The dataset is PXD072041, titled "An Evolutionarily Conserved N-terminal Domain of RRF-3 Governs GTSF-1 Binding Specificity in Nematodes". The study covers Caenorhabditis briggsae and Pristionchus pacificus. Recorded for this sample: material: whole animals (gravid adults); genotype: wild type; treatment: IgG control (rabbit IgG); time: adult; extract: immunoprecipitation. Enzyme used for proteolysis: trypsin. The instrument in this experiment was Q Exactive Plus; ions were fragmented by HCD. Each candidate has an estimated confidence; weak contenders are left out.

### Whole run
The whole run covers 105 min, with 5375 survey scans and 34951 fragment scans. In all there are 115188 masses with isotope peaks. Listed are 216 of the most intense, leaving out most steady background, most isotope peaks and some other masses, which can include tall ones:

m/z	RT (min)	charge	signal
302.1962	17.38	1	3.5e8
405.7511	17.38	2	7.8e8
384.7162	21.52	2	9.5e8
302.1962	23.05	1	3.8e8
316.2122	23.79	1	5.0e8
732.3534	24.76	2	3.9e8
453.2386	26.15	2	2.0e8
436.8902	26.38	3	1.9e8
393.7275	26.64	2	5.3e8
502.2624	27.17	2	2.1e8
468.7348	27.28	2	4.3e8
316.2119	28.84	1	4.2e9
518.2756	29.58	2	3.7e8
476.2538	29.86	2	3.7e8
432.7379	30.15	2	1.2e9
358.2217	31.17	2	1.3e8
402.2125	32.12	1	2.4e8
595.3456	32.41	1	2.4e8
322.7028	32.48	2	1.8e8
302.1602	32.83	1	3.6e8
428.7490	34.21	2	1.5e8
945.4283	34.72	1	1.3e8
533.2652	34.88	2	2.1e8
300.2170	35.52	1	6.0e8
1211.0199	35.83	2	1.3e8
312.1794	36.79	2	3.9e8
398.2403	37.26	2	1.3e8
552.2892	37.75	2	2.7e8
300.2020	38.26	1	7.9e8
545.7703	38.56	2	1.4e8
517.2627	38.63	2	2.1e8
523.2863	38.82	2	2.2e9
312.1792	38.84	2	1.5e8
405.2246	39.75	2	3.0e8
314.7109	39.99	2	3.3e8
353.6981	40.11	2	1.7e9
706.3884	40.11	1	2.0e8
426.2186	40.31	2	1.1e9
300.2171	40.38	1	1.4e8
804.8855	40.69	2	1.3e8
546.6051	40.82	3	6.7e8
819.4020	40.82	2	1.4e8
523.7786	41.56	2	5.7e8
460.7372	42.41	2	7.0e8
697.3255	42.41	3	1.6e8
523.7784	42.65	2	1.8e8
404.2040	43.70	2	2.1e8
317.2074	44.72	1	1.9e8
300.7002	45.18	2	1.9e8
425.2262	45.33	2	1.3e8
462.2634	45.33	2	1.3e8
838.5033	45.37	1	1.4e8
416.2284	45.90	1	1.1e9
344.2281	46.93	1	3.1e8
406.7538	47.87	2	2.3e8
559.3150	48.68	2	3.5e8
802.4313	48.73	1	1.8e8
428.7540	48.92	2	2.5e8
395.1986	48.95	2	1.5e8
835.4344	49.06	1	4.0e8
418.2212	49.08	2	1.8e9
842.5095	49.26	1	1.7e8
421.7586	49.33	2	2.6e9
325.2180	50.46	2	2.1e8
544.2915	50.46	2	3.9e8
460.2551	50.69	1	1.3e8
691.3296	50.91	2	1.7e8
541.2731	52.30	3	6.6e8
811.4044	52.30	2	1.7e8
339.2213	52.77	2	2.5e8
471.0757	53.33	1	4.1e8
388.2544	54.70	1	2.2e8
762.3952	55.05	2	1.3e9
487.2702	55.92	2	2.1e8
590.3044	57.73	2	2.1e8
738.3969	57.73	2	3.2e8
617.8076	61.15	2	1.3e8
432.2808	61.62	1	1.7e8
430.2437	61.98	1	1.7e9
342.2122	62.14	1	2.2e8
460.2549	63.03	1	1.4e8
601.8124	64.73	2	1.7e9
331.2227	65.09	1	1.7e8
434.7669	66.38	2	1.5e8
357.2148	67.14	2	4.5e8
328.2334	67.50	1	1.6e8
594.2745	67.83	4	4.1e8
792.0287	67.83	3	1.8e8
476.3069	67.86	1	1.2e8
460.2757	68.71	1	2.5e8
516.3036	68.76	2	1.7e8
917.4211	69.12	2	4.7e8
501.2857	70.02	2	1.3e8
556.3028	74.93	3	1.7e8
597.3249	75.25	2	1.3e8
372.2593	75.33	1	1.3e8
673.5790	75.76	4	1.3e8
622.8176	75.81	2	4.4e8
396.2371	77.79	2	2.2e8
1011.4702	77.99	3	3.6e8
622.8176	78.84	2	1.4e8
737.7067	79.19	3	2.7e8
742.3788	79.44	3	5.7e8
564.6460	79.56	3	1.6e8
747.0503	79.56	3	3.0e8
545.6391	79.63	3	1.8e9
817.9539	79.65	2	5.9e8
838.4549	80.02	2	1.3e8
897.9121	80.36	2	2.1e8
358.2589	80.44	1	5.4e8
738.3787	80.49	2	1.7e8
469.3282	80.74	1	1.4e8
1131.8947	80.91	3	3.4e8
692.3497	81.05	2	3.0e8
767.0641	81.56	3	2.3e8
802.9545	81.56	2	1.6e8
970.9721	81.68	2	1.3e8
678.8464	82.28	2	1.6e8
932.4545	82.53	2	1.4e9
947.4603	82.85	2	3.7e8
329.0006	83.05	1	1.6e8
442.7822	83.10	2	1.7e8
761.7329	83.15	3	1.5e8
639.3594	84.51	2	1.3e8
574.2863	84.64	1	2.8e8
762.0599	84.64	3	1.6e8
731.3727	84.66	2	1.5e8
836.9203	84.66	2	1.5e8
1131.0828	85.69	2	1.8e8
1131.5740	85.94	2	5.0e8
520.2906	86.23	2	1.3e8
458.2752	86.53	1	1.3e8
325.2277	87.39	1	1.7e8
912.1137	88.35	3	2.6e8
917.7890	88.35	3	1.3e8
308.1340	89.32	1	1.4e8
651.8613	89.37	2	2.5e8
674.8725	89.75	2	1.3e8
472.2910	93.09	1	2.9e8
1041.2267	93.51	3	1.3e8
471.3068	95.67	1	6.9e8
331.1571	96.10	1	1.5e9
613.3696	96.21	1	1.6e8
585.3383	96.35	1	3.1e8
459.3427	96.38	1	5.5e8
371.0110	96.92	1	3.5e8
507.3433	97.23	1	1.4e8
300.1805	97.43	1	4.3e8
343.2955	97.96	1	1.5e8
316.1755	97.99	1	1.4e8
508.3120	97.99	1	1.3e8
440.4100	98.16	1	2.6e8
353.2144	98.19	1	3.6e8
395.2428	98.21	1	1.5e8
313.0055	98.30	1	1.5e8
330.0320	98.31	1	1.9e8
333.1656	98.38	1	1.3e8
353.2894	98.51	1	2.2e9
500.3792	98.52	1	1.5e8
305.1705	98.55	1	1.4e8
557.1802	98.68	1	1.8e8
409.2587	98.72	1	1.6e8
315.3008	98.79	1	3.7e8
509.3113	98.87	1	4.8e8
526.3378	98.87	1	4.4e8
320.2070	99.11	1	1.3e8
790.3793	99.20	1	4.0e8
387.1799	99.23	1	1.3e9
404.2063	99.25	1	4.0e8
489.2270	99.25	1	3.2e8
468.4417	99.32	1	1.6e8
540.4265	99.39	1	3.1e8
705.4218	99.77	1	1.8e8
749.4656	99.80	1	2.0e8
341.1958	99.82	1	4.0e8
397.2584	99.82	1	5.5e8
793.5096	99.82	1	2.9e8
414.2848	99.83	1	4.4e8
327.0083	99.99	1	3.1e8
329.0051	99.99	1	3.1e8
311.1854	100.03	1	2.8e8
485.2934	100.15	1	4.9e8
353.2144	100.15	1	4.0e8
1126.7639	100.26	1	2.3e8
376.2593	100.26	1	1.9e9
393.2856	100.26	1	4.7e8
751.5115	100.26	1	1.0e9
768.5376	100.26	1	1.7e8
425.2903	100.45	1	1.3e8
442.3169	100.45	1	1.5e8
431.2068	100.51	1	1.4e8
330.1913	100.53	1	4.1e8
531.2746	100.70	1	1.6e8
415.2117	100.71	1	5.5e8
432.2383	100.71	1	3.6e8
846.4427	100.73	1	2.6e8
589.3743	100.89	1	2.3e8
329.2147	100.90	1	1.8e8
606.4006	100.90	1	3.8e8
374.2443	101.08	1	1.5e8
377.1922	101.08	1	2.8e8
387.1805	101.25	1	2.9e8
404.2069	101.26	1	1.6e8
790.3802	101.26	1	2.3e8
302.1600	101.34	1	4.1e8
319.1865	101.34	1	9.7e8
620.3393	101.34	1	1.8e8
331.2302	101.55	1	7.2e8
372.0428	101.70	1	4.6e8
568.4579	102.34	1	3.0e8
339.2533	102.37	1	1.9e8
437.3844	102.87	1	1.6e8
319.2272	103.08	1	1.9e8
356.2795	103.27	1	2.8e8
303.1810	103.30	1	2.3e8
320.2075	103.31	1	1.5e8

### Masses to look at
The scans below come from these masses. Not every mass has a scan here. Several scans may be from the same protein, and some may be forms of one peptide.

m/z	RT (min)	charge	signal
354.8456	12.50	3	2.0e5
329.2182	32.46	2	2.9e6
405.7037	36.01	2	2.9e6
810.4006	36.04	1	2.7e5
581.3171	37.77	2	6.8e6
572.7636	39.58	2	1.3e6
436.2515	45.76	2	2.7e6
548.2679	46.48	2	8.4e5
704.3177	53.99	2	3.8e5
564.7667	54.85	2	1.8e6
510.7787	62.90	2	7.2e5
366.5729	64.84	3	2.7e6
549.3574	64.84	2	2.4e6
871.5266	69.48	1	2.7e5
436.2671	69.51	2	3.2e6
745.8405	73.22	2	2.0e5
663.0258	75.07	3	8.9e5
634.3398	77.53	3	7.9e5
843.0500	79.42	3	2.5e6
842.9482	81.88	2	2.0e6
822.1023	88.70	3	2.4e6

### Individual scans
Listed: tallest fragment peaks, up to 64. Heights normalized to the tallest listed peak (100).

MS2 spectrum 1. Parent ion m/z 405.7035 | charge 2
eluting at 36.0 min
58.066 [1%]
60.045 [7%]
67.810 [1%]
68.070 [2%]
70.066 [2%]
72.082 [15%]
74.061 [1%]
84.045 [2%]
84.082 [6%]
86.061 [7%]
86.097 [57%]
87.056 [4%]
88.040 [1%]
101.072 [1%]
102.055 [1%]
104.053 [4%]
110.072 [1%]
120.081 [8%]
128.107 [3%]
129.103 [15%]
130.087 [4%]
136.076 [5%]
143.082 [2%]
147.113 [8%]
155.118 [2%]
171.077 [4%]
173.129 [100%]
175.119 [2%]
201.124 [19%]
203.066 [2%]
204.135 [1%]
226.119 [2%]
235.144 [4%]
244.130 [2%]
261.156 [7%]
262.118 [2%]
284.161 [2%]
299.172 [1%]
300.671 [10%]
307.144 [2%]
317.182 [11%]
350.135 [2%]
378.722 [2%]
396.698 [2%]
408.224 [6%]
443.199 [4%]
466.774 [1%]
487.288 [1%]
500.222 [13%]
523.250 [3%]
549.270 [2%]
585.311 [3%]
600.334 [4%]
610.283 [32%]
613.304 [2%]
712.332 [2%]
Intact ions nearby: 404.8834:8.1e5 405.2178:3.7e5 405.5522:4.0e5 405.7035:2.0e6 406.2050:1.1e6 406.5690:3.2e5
Top candidate: SLSDFNK
Confidence in the match: 99%
Assigned peaks:
| m/z | ion |
|---|---|
| 60.045 | a1 |
| 84.082 | imm. K-NH3 |
| 86.097 | imm. L/I |
| 87.056 | imm. N |
| 88.040 | imm. D |
| 120.081 | imm. F |
| 129.103 | y1-H2O |
| 130.087 | y1-NH3 |
| 147.113 | y1 |
| 173.129 | a2 |
| 201.124 | b2 |
| 203.066 | internal-SD |
| 244.130 | y2-NH3 |
| 261.156 | y2 |
| 262.118 | internal-FN |
| 350.135 | internal-SDF |
| 396.698 | parent-H2O^2 |
| 408.224 | y3 |
| 523.250 | y4 |
| 610.283 | y5 |

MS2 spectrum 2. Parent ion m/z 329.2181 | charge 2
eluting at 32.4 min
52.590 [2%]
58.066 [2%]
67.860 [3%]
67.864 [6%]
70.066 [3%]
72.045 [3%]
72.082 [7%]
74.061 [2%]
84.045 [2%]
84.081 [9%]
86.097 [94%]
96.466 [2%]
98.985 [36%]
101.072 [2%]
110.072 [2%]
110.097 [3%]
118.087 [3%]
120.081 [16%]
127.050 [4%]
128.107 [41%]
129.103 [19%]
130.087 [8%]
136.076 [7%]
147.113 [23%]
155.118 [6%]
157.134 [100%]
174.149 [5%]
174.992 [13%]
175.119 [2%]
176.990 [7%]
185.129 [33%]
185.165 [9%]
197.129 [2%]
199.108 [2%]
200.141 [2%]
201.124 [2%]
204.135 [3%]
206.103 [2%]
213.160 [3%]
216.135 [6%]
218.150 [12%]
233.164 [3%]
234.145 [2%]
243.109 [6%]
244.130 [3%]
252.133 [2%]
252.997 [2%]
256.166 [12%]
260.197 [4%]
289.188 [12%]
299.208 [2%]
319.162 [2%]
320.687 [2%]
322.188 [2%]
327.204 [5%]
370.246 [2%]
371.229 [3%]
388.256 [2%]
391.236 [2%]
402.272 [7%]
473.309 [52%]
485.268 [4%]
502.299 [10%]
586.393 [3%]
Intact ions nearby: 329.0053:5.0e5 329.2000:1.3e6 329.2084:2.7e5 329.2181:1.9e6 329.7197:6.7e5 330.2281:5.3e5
Top candidate: AIALAAK
Confidence in the match: 99%
Assigned peaks:
| m/z | ion |
|---|---|
| 84.081 | imm. K-NH3 |
| 86.097 | imm. L/I |
| 129.103 | y1-H2O |
| 130.087 | y1-NH3 |
| 147.113 | y1 |
| 157.134 | a2 |
| 185.129 | b2 |
| 200.141 | y2-H2O |
| 201.124 | y2-NH3 |
| 218.150 | y2 |
| 256.166 | b3 |
| 289.188 | y3 |
| 327.204 | internal-ALAA |
| 402.272 | y4 |
| 473.309 | y5 |
| 586.393 | y6 |

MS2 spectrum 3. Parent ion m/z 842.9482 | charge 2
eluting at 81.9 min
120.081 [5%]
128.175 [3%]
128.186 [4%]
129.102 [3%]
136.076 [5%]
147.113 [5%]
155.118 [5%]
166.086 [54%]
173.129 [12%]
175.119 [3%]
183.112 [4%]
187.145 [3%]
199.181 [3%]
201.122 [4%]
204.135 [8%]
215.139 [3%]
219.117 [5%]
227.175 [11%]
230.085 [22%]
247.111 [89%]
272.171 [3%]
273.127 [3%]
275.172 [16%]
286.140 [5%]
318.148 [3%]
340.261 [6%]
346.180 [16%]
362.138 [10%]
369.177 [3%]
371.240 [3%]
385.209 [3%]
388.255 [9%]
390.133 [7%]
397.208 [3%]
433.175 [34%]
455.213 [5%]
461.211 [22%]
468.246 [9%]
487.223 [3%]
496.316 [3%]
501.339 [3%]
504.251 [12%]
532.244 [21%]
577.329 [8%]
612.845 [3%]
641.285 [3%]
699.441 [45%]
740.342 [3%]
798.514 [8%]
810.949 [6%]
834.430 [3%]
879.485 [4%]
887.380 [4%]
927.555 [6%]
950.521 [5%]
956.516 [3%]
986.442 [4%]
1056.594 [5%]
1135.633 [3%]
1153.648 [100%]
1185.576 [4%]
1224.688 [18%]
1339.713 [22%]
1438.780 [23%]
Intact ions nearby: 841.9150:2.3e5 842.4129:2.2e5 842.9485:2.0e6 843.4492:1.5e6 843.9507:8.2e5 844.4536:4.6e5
Top candidate: VM(+15.99)VDAPEEVPTLLAGK
Confidence in the match: 99%
Assigned peaks:
| m/z | ion |
|---|---|
| 129.102 | y1-H2O |
| 147.113 | y1 |
| 183.112 | b2-CH4SO |
| 187.145 | internal-TL-CO |
| 199.181 | internal-LL-CO |
| 204.135 | y2 |
| 215.139 | internal-TL |
| 219.117 | a2 |
| 227.175 | internal-LL |
| 247.111 | b2 |
| 275.172 | y3 |
| 286.140 | internal-VDA |
| 346.180 | b3 |
| 362.138 | internal-M(+15.99)VD |
| 388.255 | y4 |
| 397.208 | b4-CH4SO |
| 433.175 | internal-M(+15.99)VDA |
| 455.213 | internal-PEEV |
| 461.211 | b4 |
| 468.246 | b5-CH4SO |
| 496.316 | internal-PTLLA |
| 501.339 | y5 |
| 504.251 | a5 |
| 532.244 | b5 |
| 577.329 | y11^2 |
| 612.845 | y12^2 |
| 699.441 | y7 |
| 798.514 | y8 |
| 810.949 | parent-CH4SO^2 |
| 834.430 | parent-NH3^2 |
| 887.380 | b8 |
| 927.555 | y9 |
| 986.442 | b9 |
| 1056.594 | y10 |
| 1135.633 | y11-H2O |
| 1153.648 | y11 |
| 1224.688 | y12 |
| 1339.713 | y13 |
| 1438.780 | y14 |

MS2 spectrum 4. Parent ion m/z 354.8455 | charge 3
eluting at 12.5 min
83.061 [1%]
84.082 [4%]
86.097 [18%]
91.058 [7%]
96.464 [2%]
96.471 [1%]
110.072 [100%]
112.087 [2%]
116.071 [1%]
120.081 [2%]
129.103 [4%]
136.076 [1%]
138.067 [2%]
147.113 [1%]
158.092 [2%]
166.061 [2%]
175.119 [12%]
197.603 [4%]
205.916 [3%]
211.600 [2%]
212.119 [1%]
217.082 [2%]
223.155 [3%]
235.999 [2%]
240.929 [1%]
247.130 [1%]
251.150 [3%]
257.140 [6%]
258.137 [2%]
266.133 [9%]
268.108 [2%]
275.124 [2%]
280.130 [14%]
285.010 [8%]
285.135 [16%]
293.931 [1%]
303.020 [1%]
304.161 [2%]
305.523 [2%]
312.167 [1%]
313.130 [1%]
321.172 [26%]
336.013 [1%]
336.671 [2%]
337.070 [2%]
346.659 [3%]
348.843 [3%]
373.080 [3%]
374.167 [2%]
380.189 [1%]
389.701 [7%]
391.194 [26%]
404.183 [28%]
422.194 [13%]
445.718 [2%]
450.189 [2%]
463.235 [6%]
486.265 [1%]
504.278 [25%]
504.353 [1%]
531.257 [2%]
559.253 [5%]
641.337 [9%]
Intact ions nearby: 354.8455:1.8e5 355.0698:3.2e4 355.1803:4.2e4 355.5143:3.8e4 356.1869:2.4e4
Top candidate: HFHHLSER
Confidence in the match: 99%
Assigned peaks:
| m/z | ion |
|---|---|
| 86.097 | imm. L/I |
| 110.072 | imm. H |
| 112.087 | imm. R-NH3 |
| 120.081 | imm. F |
| 158.092 | y1-NH3 |
| 175.119 | y1 |
| 211.600 | b3^2 |
| 217.082 | internal-SE |
| 223.155 | internal-HL-CO |
| 247.130 | internal-HH-CO |
| 251.150 | internal-HL |
| 257.140 | a2 |
| 275.124 | internal-HH |
| 280.130 | b4^2 |
| 285.135 | b2 |
| 304.161 | y2 |
| 312.167 | y5-H2O^2 |
| 321.172 | y5^2 |
| 336.671 | b5^2 |
| 348.843 | parent-H2O^3 |
| 374.167 | y3-NH3 |
| 380.189 | b6^2 |
| 389.701 | y6^2 |
| 391.194 | y3 |
| 404.183 | b3-H2O |
| 422.194 | b3 |
| 463.235 | y7^2 |
| 486.265 | y4-H2O |
| 504.278 | y4 |
| 531.257 | a4 |
| 559.253 | b4 |
| 641.337 | y5 |

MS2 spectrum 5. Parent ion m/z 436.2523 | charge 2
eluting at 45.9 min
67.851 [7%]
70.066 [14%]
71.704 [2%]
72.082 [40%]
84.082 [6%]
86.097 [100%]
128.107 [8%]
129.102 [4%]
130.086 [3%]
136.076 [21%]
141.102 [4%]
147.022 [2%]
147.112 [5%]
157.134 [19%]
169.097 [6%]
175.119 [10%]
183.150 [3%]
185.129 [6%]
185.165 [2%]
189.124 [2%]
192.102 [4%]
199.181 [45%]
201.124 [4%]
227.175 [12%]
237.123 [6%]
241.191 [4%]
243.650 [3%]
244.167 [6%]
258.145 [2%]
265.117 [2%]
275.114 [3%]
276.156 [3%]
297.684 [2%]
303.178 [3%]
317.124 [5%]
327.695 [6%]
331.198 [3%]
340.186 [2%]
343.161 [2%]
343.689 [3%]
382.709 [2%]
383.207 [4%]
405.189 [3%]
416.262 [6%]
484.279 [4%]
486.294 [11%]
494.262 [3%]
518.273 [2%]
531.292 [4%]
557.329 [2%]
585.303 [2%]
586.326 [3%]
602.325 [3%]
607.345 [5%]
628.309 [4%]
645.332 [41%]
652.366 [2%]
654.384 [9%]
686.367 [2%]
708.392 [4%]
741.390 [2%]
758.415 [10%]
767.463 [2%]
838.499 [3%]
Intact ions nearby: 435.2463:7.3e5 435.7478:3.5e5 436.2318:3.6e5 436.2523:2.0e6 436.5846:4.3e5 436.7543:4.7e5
Top candidate: LLNDLQR
Confidence in the match: 99%
Assigned peaks:
| m/z | ion |
|---|---|
| 86.097 | imm. L/I |
| 175.119 | y1 |
| 199.181 | a2 |
| 227.175 | b2 |
| 303.178 | y2 |
| 343.161 | internal-LND |
| 416.262 | y3 |
| 531.292 | y4 |
| 628.309 | y5-NH3 |
| 645.332 | y5 |
| 741.390 | y6-NH3 |
| 758.415 | y6 |

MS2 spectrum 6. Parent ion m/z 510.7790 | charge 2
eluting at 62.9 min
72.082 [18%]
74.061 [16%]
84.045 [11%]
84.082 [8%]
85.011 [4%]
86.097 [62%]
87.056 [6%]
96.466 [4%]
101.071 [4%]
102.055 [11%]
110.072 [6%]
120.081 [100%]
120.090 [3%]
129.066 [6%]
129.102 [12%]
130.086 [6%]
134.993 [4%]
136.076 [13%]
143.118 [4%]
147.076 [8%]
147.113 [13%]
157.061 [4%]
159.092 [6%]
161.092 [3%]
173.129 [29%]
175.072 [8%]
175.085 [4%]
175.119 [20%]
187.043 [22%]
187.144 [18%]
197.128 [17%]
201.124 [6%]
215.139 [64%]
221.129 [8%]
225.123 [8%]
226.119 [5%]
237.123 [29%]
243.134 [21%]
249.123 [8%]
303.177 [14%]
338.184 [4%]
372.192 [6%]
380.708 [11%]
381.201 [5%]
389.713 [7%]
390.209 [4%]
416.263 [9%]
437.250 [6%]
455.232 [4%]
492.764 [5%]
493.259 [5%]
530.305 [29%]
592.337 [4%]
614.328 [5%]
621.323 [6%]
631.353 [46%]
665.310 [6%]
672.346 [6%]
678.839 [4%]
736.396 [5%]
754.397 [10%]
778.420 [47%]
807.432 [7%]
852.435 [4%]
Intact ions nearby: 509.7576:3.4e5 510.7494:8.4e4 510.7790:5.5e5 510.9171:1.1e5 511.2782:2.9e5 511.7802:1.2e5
Top candidate: ELFTNLQR
Confidence in the match: 95%
Assigned peaks:
| m/z | ion |
|---|---|
| 74.061 | imm. T |
| 84.045 | imm. E-H2O |
| 86.097 | imm. L/I |
| 87.056 | imm. N |
| 101.071 | imm. Q |
| 102.055 | a1 |
| 120.081 | imm. F |
| 175.119 | y1 |
| 215.139 | a2 |
| 221.129 | internal-FT-CO |
| 225.123 | b2-H2O |
| 243.134 | b2 |
| 249.123 | internal-FT |
| 303.177 | y2 |
| 372.192 | b3-H2O |
| 380.708 | y6-H2O^2 |
| 381.201 | y6-NH3^2 |
| 389.713 | y6^2 |
| 416.263 | y3 |
| 437.250 | y7-H2O^2 |
| 530.305 | y4 |
| 614.328 | y5-NH3 |
| 631.353 | y5 |
| 778.420 | y6 |

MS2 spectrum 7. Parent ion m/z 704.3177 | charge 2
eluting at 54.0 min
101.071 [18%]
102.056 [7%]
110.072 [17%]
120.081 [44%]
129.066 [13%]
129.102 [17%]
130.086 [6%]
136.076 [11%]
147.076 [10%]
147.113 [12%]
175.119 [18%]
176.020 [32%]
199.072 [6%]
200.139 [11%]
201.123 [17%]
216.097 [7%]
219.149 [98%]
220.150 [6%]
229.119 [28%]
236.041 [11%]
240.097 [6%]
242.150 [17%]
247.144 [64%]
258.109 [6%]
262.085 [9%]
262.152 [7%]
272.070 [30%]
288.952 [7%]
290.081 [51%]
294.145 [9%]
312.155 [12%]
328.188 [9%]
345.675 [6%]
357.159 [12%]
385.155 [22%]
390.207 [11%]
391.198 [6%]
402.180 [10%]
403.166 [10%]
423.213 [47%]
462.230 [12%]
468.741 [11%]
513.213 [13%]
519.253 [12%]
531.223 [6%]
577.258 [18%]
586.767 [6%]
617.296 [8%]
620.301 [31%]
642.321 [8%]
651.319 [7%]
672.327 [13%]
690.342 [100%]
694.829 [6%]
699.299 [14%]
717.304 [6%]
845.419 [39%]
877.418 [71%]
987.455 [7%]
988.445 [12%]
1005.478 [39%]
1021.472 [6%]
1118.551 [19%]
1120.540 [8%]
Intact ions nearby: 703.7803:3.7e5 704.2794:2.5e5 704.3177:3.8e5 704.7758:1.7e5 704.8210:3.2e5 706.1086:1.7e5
Top candidate: EC(+57.02)IQWATEQSR
Confidence in the match: 99%
Assigned peaks:
| m/z | ion |
|---|---|
| 101.071 | imm. Q |
| 102.056 | a1 |
| 175.119 | y1 |
| 262.085 | a2 |
| 262.152 | y2 |
| 272.070 | b2-H2O |
| 290.081 | b2 |
| 385.155 | b3-H2O |
| 390.207 | y3 |
| 402.180 | internal-C(+57.02)IQ |
| 403.166 | b3 |
| 513.213 | b4-H2O |
| 519.253 | y4 |
| 531.223 | b4 |
| 620.301 | y5 |
| 699.299 | b5-H2O |
| 717.304 | b5 |
| 877.418 | y7 |
| 988.445 | y8-NH3 |
| 1005.478 | y8 |
| 1118.551 | y9 |

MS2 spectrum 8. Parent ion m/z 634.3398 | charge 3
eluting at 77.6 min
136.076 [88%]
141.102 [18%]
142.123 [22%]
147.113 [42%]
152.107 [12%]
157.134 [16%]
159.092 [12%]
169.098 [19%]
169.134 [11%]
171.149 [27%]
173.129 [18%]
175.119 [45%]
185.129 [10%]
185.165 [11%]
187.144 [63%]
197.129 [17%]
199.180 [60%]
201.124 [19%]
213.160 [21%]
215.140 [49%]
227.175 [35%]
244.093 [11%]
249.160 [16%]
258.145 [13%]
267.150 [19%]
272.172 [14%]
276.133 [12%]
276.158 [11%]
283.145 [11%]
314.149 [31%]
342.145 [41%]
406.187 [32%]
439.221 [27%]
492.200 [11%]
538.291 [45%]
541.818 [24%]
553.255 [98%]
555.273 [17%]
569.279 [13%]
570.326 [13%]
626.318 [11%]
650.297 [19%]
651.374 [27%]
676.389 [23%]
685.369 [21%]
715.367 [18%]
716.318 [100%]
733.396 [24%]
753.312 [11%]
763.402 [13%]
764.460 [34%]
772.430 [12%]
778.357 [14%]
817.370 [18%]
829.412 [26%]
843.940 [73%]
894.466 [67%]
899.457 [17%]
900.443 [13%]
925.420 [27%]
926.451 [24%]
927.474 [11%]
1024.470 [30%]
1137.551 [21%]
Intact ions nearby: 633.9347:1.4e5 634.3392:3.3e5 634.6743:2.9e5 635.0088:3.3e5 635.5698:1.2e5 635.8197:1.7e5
Top candidate: LTGSLHQDDGILIVYEK
Confidence in the match: 99%
Assigned peaks:
| m/z | ion |
|---|---|
| 136.076 | imm. Y |
| 147.113 | y1 |
| 187.144 | a2 |
| 197.129 | b2-H2O |
| 215.140 | b2 |
| 258.145 | y2-H2O |
| 276.158 | y2 |
| 439.221 | y3 |
| 538.291 | y4 |
| 569.279 | b11^2 |
| 651.374 | y5 |
| 715.367 | y12^2 |
| 763.402 | y13-NH3^2 |
| 764.460 | y6 |
| 843.940 | y15^2 |
| 894.466 | y16^2 |
| 1024.470 | b10 |
| 1137.551 | b11 |

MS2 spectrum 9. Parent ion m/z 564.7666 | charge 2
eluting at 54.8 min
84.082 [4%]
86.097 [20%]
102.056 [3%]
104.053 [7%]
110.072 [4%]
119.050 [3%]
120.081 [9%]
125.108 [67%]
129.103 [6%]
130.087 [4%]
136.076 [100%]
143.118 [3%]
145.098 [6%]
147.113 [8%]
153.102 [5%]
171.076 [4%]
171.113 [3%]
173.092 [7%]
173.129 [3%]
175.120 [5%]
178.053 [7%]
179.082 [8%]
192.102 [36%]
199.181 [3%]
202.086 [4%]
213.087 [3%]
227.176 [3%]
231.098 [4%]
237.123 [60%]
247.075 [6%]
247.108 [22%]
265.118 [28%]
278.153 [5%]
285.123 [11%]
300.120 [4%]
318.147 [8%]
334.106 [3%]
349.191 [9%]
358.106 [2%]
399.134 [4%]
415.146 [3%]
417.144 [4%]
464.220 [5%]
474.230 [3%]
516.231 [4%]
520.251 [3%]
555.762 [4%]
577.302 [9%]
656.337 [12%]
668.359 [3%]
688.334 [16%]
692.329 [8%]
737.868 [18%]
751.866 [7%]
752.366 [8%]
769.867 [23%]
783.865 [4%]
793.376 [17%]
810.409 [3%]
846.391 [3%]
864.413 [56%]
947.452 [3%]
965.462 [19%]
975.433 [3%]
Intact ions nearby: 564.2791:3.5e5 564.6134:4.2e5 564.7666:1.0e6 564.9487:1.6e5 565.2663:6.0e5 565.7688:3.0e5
Top candidate: YTATDLDAMK
Confidence in the match: 99%
Assigned peaks:
| m/z | ion |
|---|---|
| 84.082 | imm. K-NH3 |
| 86.097 | imm. L/I |
| 104.053 | imm. M |
| 129.103 | y1-H2O |
| 130.087 | y1-NH3 |
| 136.076 | imm. Y |
| 145.098 | internal-TA-CO |
| 147.113 | y1 |
| 173.092 | internal-TA |
| 237.123 | a2 |
| 247.108 | b2-H2O |
| 265.118 | b2 |
| 278.153 | y2 |
| 318.147 | b3-H2O |
| 349.191 | y3 |
| 464.220 | y4 |
| 474.230 | y9-H2O^2 |
| 555.762 | parent-H2O^2 |
| 577.302 | y5 |
| 692.329 | y6 |
| 793.376 | y7 |
| 864.413 | y8 |
| 947.452 | y9-H2O |
| 965.462 | y9 |

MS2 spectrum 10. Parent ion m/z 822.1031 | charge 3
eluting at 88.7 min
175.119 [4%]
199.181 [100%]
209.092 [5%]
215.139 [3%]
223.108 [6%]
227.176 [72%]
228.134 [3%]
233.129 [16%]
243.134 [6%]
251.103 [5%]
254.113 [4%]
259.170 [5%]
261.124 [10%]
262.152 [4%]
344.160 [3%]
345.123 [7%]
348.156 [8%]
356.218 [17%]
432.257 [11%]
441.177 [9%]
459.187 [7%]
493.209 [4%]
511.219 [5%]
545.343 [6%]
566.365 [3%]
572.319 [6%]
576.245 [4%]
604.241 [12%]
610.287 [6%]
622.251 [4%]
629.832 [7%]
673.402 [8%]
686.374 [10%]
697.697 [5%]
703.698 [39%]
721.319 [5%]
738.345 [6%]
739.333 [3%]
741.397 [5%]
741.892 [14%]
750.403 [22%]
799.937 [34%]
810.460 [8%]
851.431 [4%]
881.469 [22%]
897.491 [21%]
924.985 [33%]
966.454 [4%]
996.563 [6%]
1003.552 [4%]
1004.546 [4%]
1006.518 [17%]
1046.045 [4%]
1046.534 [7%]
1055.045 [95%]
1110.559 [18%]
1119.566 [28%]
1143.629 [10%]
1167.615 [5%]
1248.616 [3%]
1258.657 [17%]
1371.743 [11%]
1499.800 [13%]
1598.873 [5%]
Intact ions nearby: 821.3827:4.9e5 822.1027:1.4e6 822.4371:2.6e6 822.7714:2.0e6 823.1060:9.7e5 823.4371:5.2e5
Top candidate: LIEPYSYVQIDFVSHQIGLSR
Confidence in the match: 99%
Assigned peaks:
| m/z | ion |
|---|---|
| 175.119 | y1 |
| 199.181 | a2 |
| 215.139 | internal-IE-CO |
| 223.108 | internal-YS-CO |
| 227.176 | b2 |
| 228.134 | internal-VQ |
| 233.129 | internal-PY-CO |
| 243.134 | internal-IE |
| 251.103 | internal-YS |
| 261.124 | internal-PY |
| 262.152 | y2 |
| 348.156 | internal-PYS |
| 356.218 | b3 |
| 432.257 | y4 |
| 511.219 | internal-PYSY |
| 545.343 | y5 |
| 572.319 | y10^2 |
| 610.287 | internal-PYSYV |
| 629.832 | y11^2 |
| 673.402 | y6 |
| 686.374 | y12^2 |
| 703.698 | y18^3 |
| 738.345 | internal-PYSYVQ |
| 741.397 | y13-H2O^2 |
| 741.892 | y13-NH3^2 |
| 750.403 | y13^2 |
| 799.937 | y14^2 |
| 810.460 | y7 |
| 881.469 | y15^2 |
| 897.491 | y8 |
| 924.985 | y16^2 |
| 996.563 | y9 |
| 1006.518 | y17^2 |
| 1046.045 | y18-H2O^2 |
| 1046.534 | y18-NH3^2 |
| 1055.045 | y18^2 |
| 1110.559 | y19-H2O^2 |
| 1119.566 | y19^2 |
| 1143.629 | y10 |
| 1258.657 | y11 |
| 1371.743 | y12 |
| 1499.800 | y13 |
| 1598.873 | y14 |

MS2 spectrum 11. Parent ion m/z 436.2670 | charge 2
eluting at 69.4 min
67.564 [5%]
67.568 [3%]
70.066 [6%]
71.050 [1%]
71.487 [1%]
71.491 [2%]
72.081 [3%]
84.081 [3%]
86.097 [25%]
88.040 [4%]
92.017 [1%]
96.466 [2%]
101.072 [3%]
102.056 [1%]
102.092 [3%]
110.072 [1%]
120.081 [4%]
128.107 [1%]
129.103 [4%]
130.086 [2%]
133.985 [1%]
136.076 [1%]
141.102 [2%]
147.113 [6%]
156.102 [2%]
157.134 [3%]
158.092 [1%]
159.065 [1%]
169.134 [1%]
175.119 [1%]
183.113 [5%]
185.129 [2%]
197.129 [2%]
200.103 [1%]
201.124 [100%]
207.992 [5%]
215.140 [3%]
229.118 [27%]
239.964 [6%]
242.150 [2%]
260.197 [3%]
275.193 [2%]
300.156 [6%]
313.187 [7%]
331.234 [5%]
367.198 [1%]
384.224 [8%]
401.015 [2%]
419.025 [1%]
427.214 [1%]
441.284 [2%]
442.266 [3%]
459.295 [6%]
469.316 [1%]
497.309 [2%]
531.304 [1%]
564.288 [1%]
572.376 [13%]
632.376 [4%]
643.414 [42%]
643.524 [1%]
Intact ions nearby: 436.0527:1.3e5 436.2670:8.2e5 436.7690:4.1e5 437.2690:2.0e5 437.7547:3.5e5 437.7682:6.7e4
Top candidate: DLALQALK
Confidence in the match: 99%
Assigned peaks:
| m/z | ion |
|---|---|
| 84.081 | imm. K-NH3 |
| 86.097 | imm. L/I |
| 88.040 | a1 |
| 101.072 | imm. Q |
| 129.103 | y1-H2O |
| 130.086 | y1-NH3 |
| 147.113 | y1 |
| 157.134 | internal-LA-CO |
| 185.129 | internal-LA |
| 200.103 | internal-QA |
| 201.124 | a2 |
| 229.118 | b2 |
| 242.150 | internal-LQ |
| 260.197 | y2 |
| 300.156 | b3 |
| 313.187 | internal-ALQ |
| 331.234 | y3 |
| 384.224 | internal-ALQA |
| 441.284 | y4-H2O |
| 442.266 | y4-NH3 |
| 459.295 | y4 |
| 572.376 | y5 |
| 643.414 | y6 |

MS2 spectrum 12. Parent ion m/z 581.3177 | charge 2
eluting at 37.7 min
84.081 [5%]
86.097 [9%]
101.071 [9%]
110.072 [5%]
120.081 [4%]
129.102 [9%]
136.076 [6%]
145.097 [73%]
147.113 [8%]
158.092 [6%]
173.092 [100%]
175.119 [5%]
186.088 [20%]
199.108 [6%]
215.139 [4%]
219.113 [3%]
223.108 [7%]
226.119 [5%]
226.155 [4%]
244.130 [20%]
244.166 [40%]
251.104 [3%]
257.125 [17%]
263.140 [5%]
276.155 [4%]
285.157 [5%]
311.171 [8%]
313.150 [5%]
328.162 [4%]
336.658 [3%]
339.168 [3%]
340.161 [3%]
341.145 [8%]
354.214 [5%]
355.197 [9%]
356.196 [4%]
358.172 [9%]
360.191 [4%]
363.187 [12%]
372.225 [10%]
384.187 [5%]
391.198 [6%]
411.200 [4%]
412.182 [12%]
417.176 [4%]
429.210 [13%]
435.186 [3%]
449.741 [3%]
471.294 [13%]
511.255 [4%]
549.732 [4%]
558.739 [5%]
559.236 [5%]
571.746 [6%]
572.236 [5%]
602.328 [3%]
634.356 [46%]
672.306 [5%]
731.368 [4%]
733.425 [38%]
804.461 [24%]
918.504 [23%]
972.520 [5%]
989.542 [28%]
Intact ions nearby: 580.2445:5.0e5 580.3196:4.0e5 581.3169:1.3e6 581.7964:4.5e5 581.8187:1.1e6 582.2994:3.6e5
Top candidate: TAANAVYVQPK
Confidence in the match: 99%
Assigned peaks:
| m/z | ion |
|---|---|
| 84.081 | imm. K-NH3 |
| 101.071 | imm. Q |
| 129.102 | y1-H2O |
| 136.076 | imm. Y |
| 145.097 | a2 |
| 147.113 | y1 |
| 158.092 | internal-AN-CO |
| 173.092 | b2 |
| 186.088 | internal-AN |
| 226.119 | b3-H2O |
| 226.155 | y2-H2O |
| 244.130 | b3 |
| 244.166 | y2 |
| 257.125 | internal-AAN |
| 263.140 | internal-VY |
| 285.157 | internal-NAV |
| 328.162 | internal-AANA |
| 340.161 | b4-H2O |
| 341.145 | b4-NH3 |
| 354.214 | y3-H2O |
| 355.197 | y3-NH3 |
| 356.196 | internal-ANAV |
| 358.172 | b4 |
| 372.225 | y3 |
| 391.198 | internal-YVQ |
| 411.200 | b5-H2O |
| 412.182 | b5-NH3 |
| 429.210 | b5 |
| 471.294 | y4 |
| 511.255 | b6-NH3 |
| 634.356 | y5 |
| 733.425 | y6 |
| 804.461 | y7 |
| 918.504 | y8 |
| 972.520 | y9-NH3 |
| 989.542 | y9 |

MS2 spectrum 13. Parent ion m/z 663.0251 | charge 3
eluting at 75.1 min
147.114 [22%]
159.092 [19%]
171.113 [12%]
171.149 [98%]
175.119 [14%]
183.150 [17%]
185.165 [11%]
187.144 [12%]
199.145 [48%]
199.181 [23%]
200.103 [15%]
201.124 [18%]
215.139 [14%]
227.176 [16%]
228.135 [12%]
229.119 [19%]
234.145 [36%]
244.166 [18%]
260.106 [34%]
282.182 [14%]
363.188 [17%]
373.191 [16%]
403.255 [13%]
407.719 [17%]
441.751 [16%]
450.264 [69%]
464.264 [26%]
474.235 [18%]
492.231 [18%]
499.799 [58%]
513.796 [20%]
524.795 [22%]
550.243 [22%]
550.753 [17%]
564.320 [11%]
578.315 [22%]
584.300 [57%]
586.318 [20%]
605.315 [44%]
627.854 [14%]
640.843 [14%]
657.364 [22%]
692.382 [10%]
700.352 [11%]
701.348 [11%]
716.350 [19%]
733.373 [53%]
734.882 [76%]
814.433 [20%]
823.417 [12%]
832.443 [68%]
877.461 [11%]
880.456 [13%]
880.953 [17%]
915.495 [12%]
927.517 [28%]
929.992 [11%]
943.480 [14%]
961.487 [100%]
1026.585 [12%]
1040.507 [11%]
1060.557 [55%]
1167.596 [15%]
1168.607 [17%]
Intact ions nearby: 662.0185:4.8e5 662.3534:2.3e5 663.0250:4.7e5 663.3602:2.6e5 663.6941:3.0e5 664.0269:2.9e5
Top candidate: KVDDKDLLVEVQLEESK
Confidence in the match: 99%
Assigned peaks:
| m/z | ion |
|---|---|
| 147.114 | y1 |
| 199.181 | internal-LL-CO |
| 201.124 | internal-DL-CO |
| 227.176 | internal-LL |
| 228.135 | internal-VQ |
| 229.119 | internal-DL |
| 234.145 | y2 |
| 363.188 | y3 |
| 407.719 | b7^2 |
| 464.264 | b8^2 |
| 492.231 | y4 |
| 513.796 | b9^2 |
| 578.315 | b10^2 |
| 586.318 | b5 |
| 605.315 | y5 |
| 627.854 | b11^2 |
| 701.348 | b6 |
| 716.350 | y6-NH3 |
| 733.373 | y6 |
| 814.433 | b7 |
| 832.443 | y7 |
| 877.461 | b15^2 |
| 880.456 | y15^2 |
| 880.953 | y15^2 isotope |
| 927.517 | b8 |
| 929.992 | y16^2 |
| 943.480 | y8-H2O |
| 961.487 | y8 |
| 1026.585 | b9 |
| 1060.557 | y9 |

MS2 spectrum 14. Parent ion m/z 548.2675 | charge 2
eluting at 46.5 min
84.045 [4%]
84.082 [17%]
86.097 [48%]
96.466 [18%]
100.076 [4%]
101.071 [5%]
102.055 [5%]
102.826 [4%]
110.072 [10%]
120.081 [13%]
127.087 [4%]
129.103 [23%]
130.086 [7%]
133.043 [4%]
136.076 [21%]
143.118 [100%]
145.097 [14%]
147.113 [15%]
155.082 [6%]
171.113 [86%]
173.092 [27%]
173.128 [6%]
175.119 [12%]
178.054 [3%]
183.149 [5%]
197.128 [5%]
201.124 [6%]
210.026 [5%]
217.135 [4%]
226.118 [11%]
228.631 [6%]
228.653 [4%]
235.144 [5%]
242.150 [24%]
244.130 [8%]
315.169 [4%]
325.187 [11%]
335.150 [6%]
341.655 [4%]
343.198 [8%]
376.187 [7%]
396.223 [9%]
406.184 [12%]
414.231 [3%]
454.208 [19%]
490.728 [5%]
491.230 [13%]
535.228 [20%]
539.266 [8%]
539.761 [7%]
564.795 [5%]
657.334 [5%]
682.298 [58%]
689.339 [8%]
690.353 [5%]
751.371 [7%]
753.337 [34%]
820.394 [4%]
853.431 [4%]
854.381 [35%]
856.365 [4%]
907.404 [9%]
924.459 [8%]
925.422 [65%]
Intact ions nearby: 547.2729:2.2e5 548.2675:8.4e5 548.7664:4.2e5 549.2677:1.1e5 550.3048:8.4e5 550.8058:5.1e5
Top candidate: AVATAFEAC(+57.02)R
Confidence in the match: 99%
Assigned peaks:
| m/z | ion |
|---|---|
| 84.045 | imm. E-H2O |
| 102.055 | imm. E |
| 120.081 | imm. F |
| 133.043 | imm. C(cam) |
| 143.118 | a2 |
| 145.097 | internal-AT-CO |
| 155.082 | internal-AT-H2O |
| 171.113 | b2 |
| 173.092 | internal-AT |
| 175.119 | y1 |
| 226.118 | internal-ATA-H2O |
| 242.150 | b3 |
| 244.130 | internal-ATA |
| 325.187 | b4-H2O |
| 335.150 | y2 |
| 341.655 | y5^2 |
| 343.198 | b4 |
| 396.223 | b5-H2O |
| 406.184 | y3 |
| 414.231 | b5 |
| 454.208 | y8-H2O^2 |
| 535.228 | y4 |
| 539.266 | parent-H2O^2 |
| 682.298 | y5 |
| 690.353 | b7 |
| 753.337 | y6 |
| 854.381 | y7 |
| 907.404 | y8-H2O |
| 925.422 | y8 |

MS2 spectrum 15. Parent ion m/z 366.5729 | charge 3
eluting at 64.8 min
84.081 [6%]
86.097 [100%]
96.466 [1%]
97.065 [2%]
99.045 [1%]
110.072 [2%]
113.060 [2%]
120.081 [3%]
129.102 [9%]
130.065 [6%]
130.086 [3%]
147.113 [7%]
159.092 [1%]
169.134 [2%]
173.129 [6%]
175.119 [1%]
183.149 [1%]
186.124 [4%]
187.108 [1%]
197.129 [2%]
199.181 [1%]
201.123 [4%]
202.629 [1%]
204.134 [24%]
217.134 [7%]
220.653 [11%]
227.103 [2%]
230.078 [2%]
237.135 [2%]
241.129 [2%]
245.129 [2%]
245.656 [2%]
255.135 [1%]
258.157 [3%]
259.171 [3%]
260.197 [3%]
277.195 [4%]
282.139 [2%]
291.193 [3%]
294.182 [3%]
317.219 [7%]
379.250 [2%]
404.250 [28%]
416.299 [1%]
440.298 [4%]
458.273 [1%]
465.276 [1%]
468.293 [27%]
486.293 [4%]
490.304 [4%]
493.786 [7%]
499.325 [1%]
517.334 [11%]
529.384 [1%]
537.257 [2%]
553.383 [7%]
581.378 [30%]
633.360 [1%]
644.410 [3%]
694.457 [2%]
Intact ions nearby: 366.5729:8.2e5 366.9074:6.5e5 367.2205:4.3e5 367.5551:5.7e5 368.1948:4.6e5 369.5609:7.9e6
Top candidate: TRPLLISLGK
Confidence in the match: 99%
Assigned peaks:
| m/z | ion |
|---|---|
| 84.081 | imm. K-NH3 |
| 86.097 | imm. L/I |
| 129.102 | y1-H2O |
| 130.086 | y1-NH3 |
| 147.113 | y1 |
| 173.129 | internal-IS-CO |
| 186.124 | y2-H2O |
| 187.108 | y2-NH3 |
| 201.123 | internal-IS |
| 202.629 | y4^2 |
| 204.134 | y2 |
| 241.129 | b2-NH3 |
| 258.157 | b2 |
| 259.171 | y5^2 |
| 291.193 | b5^2 |
| 317.219 | y3 |
| 404.250 | y4 |
| 440.298 | a4 |
| 468.293 | b4 |
| 499.325 | y5-H2O |
| 517.334 | y5 |
| 553.383 | a5 |
| 581.378 | b5 |
| 694.457 | b6 |

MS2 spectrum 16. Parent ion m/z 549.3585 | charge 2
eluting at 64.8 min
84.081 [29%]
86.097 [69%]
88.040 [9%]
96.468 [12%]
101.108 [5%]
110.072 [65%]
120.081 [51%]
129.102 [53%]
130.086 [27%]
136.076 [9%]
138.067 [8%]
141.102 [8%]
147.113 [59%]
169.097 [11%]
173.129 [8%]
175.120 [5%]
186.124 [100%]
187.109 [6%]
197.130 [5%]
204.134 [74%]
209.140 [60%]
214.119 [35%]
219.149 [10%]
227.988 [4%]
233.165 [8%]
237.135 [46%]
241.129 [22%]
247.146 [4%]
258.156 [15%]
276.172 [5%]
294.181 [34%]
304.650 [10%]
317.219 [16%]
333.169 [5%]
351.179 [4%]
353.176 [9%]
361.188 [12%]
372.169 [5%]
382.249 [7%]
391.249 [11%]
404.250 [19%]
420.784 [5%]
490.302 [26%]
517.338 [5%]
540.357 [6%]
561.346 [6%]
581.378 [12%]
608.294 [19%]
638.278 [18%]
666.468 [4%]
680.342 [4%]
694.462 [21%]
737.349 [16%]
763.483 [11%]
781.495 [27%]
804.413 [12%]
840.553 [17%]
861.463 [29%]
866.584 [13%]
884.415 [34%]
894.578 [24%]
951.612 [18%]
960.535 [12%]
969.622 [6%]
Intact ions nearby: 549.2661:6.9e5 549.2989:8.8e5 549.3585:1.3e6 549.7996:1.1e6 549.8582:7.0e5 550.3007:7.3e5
Same neutral mass as scan 15, at another charge and at about the same time. Shared peaks include that scan's b2, b5, b6, y1, y2, y3, y4 and y5.
Top candidate: TRPLLISLGK
Confidence in the match: 99%
Assigned peaks:
| m/z | ion |
|---|---|
| 84.081 | imm. K-NH3 |
| 86.097 | imm. L/I |
| 101.108 | imm. K |
| 129.102 | y1-H2O |
| 130.086 | y1-NH3 |
| 147.113 | y1 |
| 186.124 | y2-H2O |
| 187.109 | y2-NH3 |
| 204.134 | y2 |
| 241.129 | b2-NH3 |
| 258.156 | b2 |
| 317.219 | y3 |
| 382.249 | b7-H2O^2 |
| 391.249 | b7^2 |
| 404.250 | y4 |
| 420.784 | y8^2 |
| 517.338 | y5 |
| 581.378 | b5 |
| 666.468 | a6 |
| 694.462 | b6 |
| 763.483 | b7-H2O |
| 781.495 | b7 |
| 840.553 | y8 |
| 866.584 | a8 |
| 894.578 | b8 |

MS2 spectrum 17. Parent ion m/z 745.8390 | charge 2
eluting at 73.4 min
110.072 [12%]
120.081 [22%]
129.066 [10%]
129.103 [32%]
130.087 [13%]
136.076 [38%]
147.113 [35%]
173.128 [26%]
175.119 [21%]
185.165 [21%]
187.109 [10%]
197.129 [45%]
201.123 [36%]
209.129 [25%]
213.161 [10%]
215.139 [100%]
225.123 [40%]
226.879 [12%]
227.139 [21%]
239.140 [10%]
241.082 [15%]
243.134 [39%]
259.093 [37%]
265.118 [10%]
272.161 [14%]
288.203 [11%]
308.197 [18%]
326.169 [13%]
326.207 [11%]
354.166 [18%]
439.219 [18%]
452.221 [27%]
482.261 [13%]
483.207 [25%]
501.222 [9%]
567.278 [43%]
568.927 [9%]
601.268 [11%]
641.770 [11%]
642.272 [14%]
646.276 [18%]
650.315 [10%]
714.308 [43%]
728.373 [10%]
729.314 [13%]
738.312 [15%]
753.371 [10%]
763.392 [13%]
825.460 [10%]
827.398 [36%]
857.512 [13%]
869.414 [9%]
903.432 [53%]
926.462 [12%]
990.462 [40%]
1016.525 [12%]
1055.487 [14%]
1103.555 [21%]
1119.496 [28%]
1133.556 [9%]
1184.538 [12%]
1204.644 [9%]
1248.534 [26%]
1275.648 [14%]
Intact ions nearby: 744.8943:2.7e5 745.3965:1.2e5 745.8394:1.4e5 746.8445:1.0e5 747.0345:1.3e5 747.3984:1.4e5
Top candidate: EIEEYLM(+15.99)GAYEK
Confidence in the match: 99%
Assigned peaks:
| m/z | ion |
|---|---|
| 129.066 | internal-GA |
| 129.103 | y1-H2O |
| 130.087 | y1-NH3 |
| 136.076 | imm. Y |
| 147.113 | y1 |
| 215.139 | a2 |
| 225.123 | b2-H2O |
| 241.082 | internal-EE-H2O |
| 243.134 | b2 |
| 259.093 | internal-EE |
| 354.166 | b3-H2O |
| 439.219 | y3 |
| 483.207 | b4-H2O |
| 501.222 | b4 |
| 567.278 | y5 |
| 646.276 | b5-H2O |
| 650.315 | y6-CH4SO |
| 714.308 | y6 |
| 827.398 | y7 |
| 926.462 | y8-CH4SO |
| 990.462 | y8 |
| 1119.496 | y9 |
| 1248.534 | y10 |

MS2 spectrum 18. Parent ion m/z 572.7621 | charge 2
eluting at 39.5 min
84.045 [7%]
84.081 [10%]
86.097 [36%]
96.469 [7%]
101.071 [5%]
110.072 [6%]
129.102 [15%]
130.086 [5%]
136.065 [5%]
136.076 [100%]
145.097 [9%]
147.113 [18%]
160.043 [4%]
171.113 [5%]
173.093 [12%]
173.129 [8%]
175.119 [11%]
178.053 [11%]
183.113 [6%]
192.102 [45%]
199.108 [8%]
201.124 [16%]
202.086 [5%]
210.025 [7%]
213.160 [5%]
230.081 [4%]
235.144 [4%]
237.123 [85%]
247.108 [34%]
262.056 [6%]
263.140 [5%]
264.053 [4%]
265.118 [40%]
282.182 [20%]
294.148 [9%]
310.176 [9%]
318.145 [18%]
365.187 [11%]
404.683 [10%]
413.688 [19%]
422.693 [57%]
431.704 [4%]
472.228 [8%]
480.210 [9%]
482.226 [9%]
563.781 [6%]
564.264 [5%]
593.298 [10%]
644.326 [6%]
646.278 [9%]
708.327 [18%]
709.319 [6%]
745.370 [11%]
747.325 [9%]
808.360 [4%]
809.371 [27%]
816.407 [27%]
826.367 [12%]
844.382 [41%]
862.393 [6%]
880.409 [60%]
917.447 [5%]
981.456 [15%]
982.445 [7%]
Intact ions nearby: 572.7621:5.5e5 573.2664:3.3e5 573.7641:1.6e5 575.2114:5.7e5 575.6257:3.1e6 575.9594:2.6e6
Relative to scan 9, the neutral mass is about 15.99 Da heavier. Shared peaks include scan 9's b2 and y1. Shifted by that mass: that scan's y2 to 294.148, y3 to 365.187, y4 to 480.210, y5 to 593.298, y6 to 708.327.
Top candidate: YTATDLDAM(+15.99)K
Confidence in the match: 99%
Assigned peaks:
| m/z | ion |
|---|---|
| 84.081 | imm. K-NH3 |
| 86.097 | imm. L/I |
| 129.102 | y1-H2O |
| 130.086 | y1-NH3 |
| 136.076 | imm. Y |
| 145.097 | internal-TA-CO |
| 147.113 | y1 |
| 173.093 | internal-TA |
| 237.123 | a2 |
| 247.108 | b2-H2O |
| 265.118 | b2 |
| 294.148 | y2 |
| 318.145 | b3-H2O |
| 365.187 | y3 |
| 431.704 | y8-H2O^2 |
| 480.210 | y4 |
| 482.226 | y9-H2O^2 |
| 593.298 | y5 |
| 644.326 | y6-CH4SO |
| 708.327 | y6 |
| 745.370 | y7-CH4SO |
| 809.371 | y7 |
| 816.407 | y8-CH4SO |
| 862.393 | y8-H2O |
| 880.409 | y8 |
| 981.456 | y9 |

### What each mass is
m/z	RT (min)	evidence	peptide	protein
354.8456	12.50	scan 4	HFHHLSER	Rpn-6.1 (A0A2A6BB37)
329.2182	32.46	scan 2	AIALAAK	Rpn-6.1 (A0A2A6BB37)
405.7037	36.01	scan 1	SLSDFNK	Rpn-6.1 (A0A2A6BB37)
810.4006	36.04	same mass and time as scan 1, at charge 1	SLSDFNK	Rpn-6.1 (A0A2A6BB37)
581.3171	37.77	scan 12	TAANAVYVQPK	Rpn-6.1 (A0A2A6BB37)
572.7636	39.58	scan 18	YTATDLDAM(+15.99)K	Rpn-6.1 (A0A2A6BB37)
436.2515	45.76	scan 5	LLNDLQR	Rpn-6.1 (A0A2A6BB37)
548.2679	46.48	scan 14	AVATAFEAC(+57.02)R	Ech-8 (A0A8R1YSX0)
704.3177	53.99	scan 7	EC(+57.02)IQWATEQSR	Rpn-6.1 (A0A2A6BB37)
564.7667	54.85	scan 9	YTATDLDAMK	Rpn-6.1 (A0A2A6BB37)
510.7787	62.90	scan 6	ELFTNLQR	Ech-8 (A0A8R1YSX0)
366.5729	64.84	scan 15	TRPLLISLGK	Rpn-6.1 (A0A2A6BB37)
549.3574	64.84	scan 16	TRPLLISLGK	Rpn-6.1 (A0A2A6BB37)
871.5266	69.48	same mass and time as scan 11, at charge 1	DLALQALK	Rpn-6.1 (A0A2A6BB37)
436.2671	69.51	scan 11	DLALQALK	Rpn-6.1 (A0A2A6BB37)
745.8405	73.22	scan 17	EIEEYLM(+15.99)GAYEK	Ech-8 (A0A8R1YSX0)
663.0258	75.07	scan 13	KVDDKDLLVEVQLEESK	Rpn-6.1 (A0A2A6BB37)
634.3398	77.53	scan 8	LTGSLHQDDGILIVYEK	Rpn-6.1 (A0A2A6BB37)
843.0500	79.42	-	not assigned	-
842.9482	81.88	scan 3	VM(+15.99)VDAPEEVPTLLAGK	Rpn-6.1 (A0A2A6BB37)
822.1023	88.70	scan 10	LIEPYSYVQIDFVSHQIGLSR	Rpn-6.1 (A0A2A6BB37)

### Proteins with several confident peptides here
- Scans 1, 2, 3, 4, 5, 7, 8, 9, 10, 11, 12, 13, 15, 16 and 18: 13 peptides of Rpn-6.1 (WBGene00206285, A0A2A6BB37, Pristionchus pacificus). These scans cover residues 66-75, 106-116, 130-136, 153-169, 189-199, 240-247, 254-269, 274-290, 293-299, 317-324, 333-353 and 369-385 of its 417 residues.
- Scans 6, 14 and 17: 3 peptides of Ech-8 (WBGene00273053, A0A8R1YSX0, Pristionchus pacificus). These scans cover residues 11-22, 139-146 and 203-212 of its 434 residues.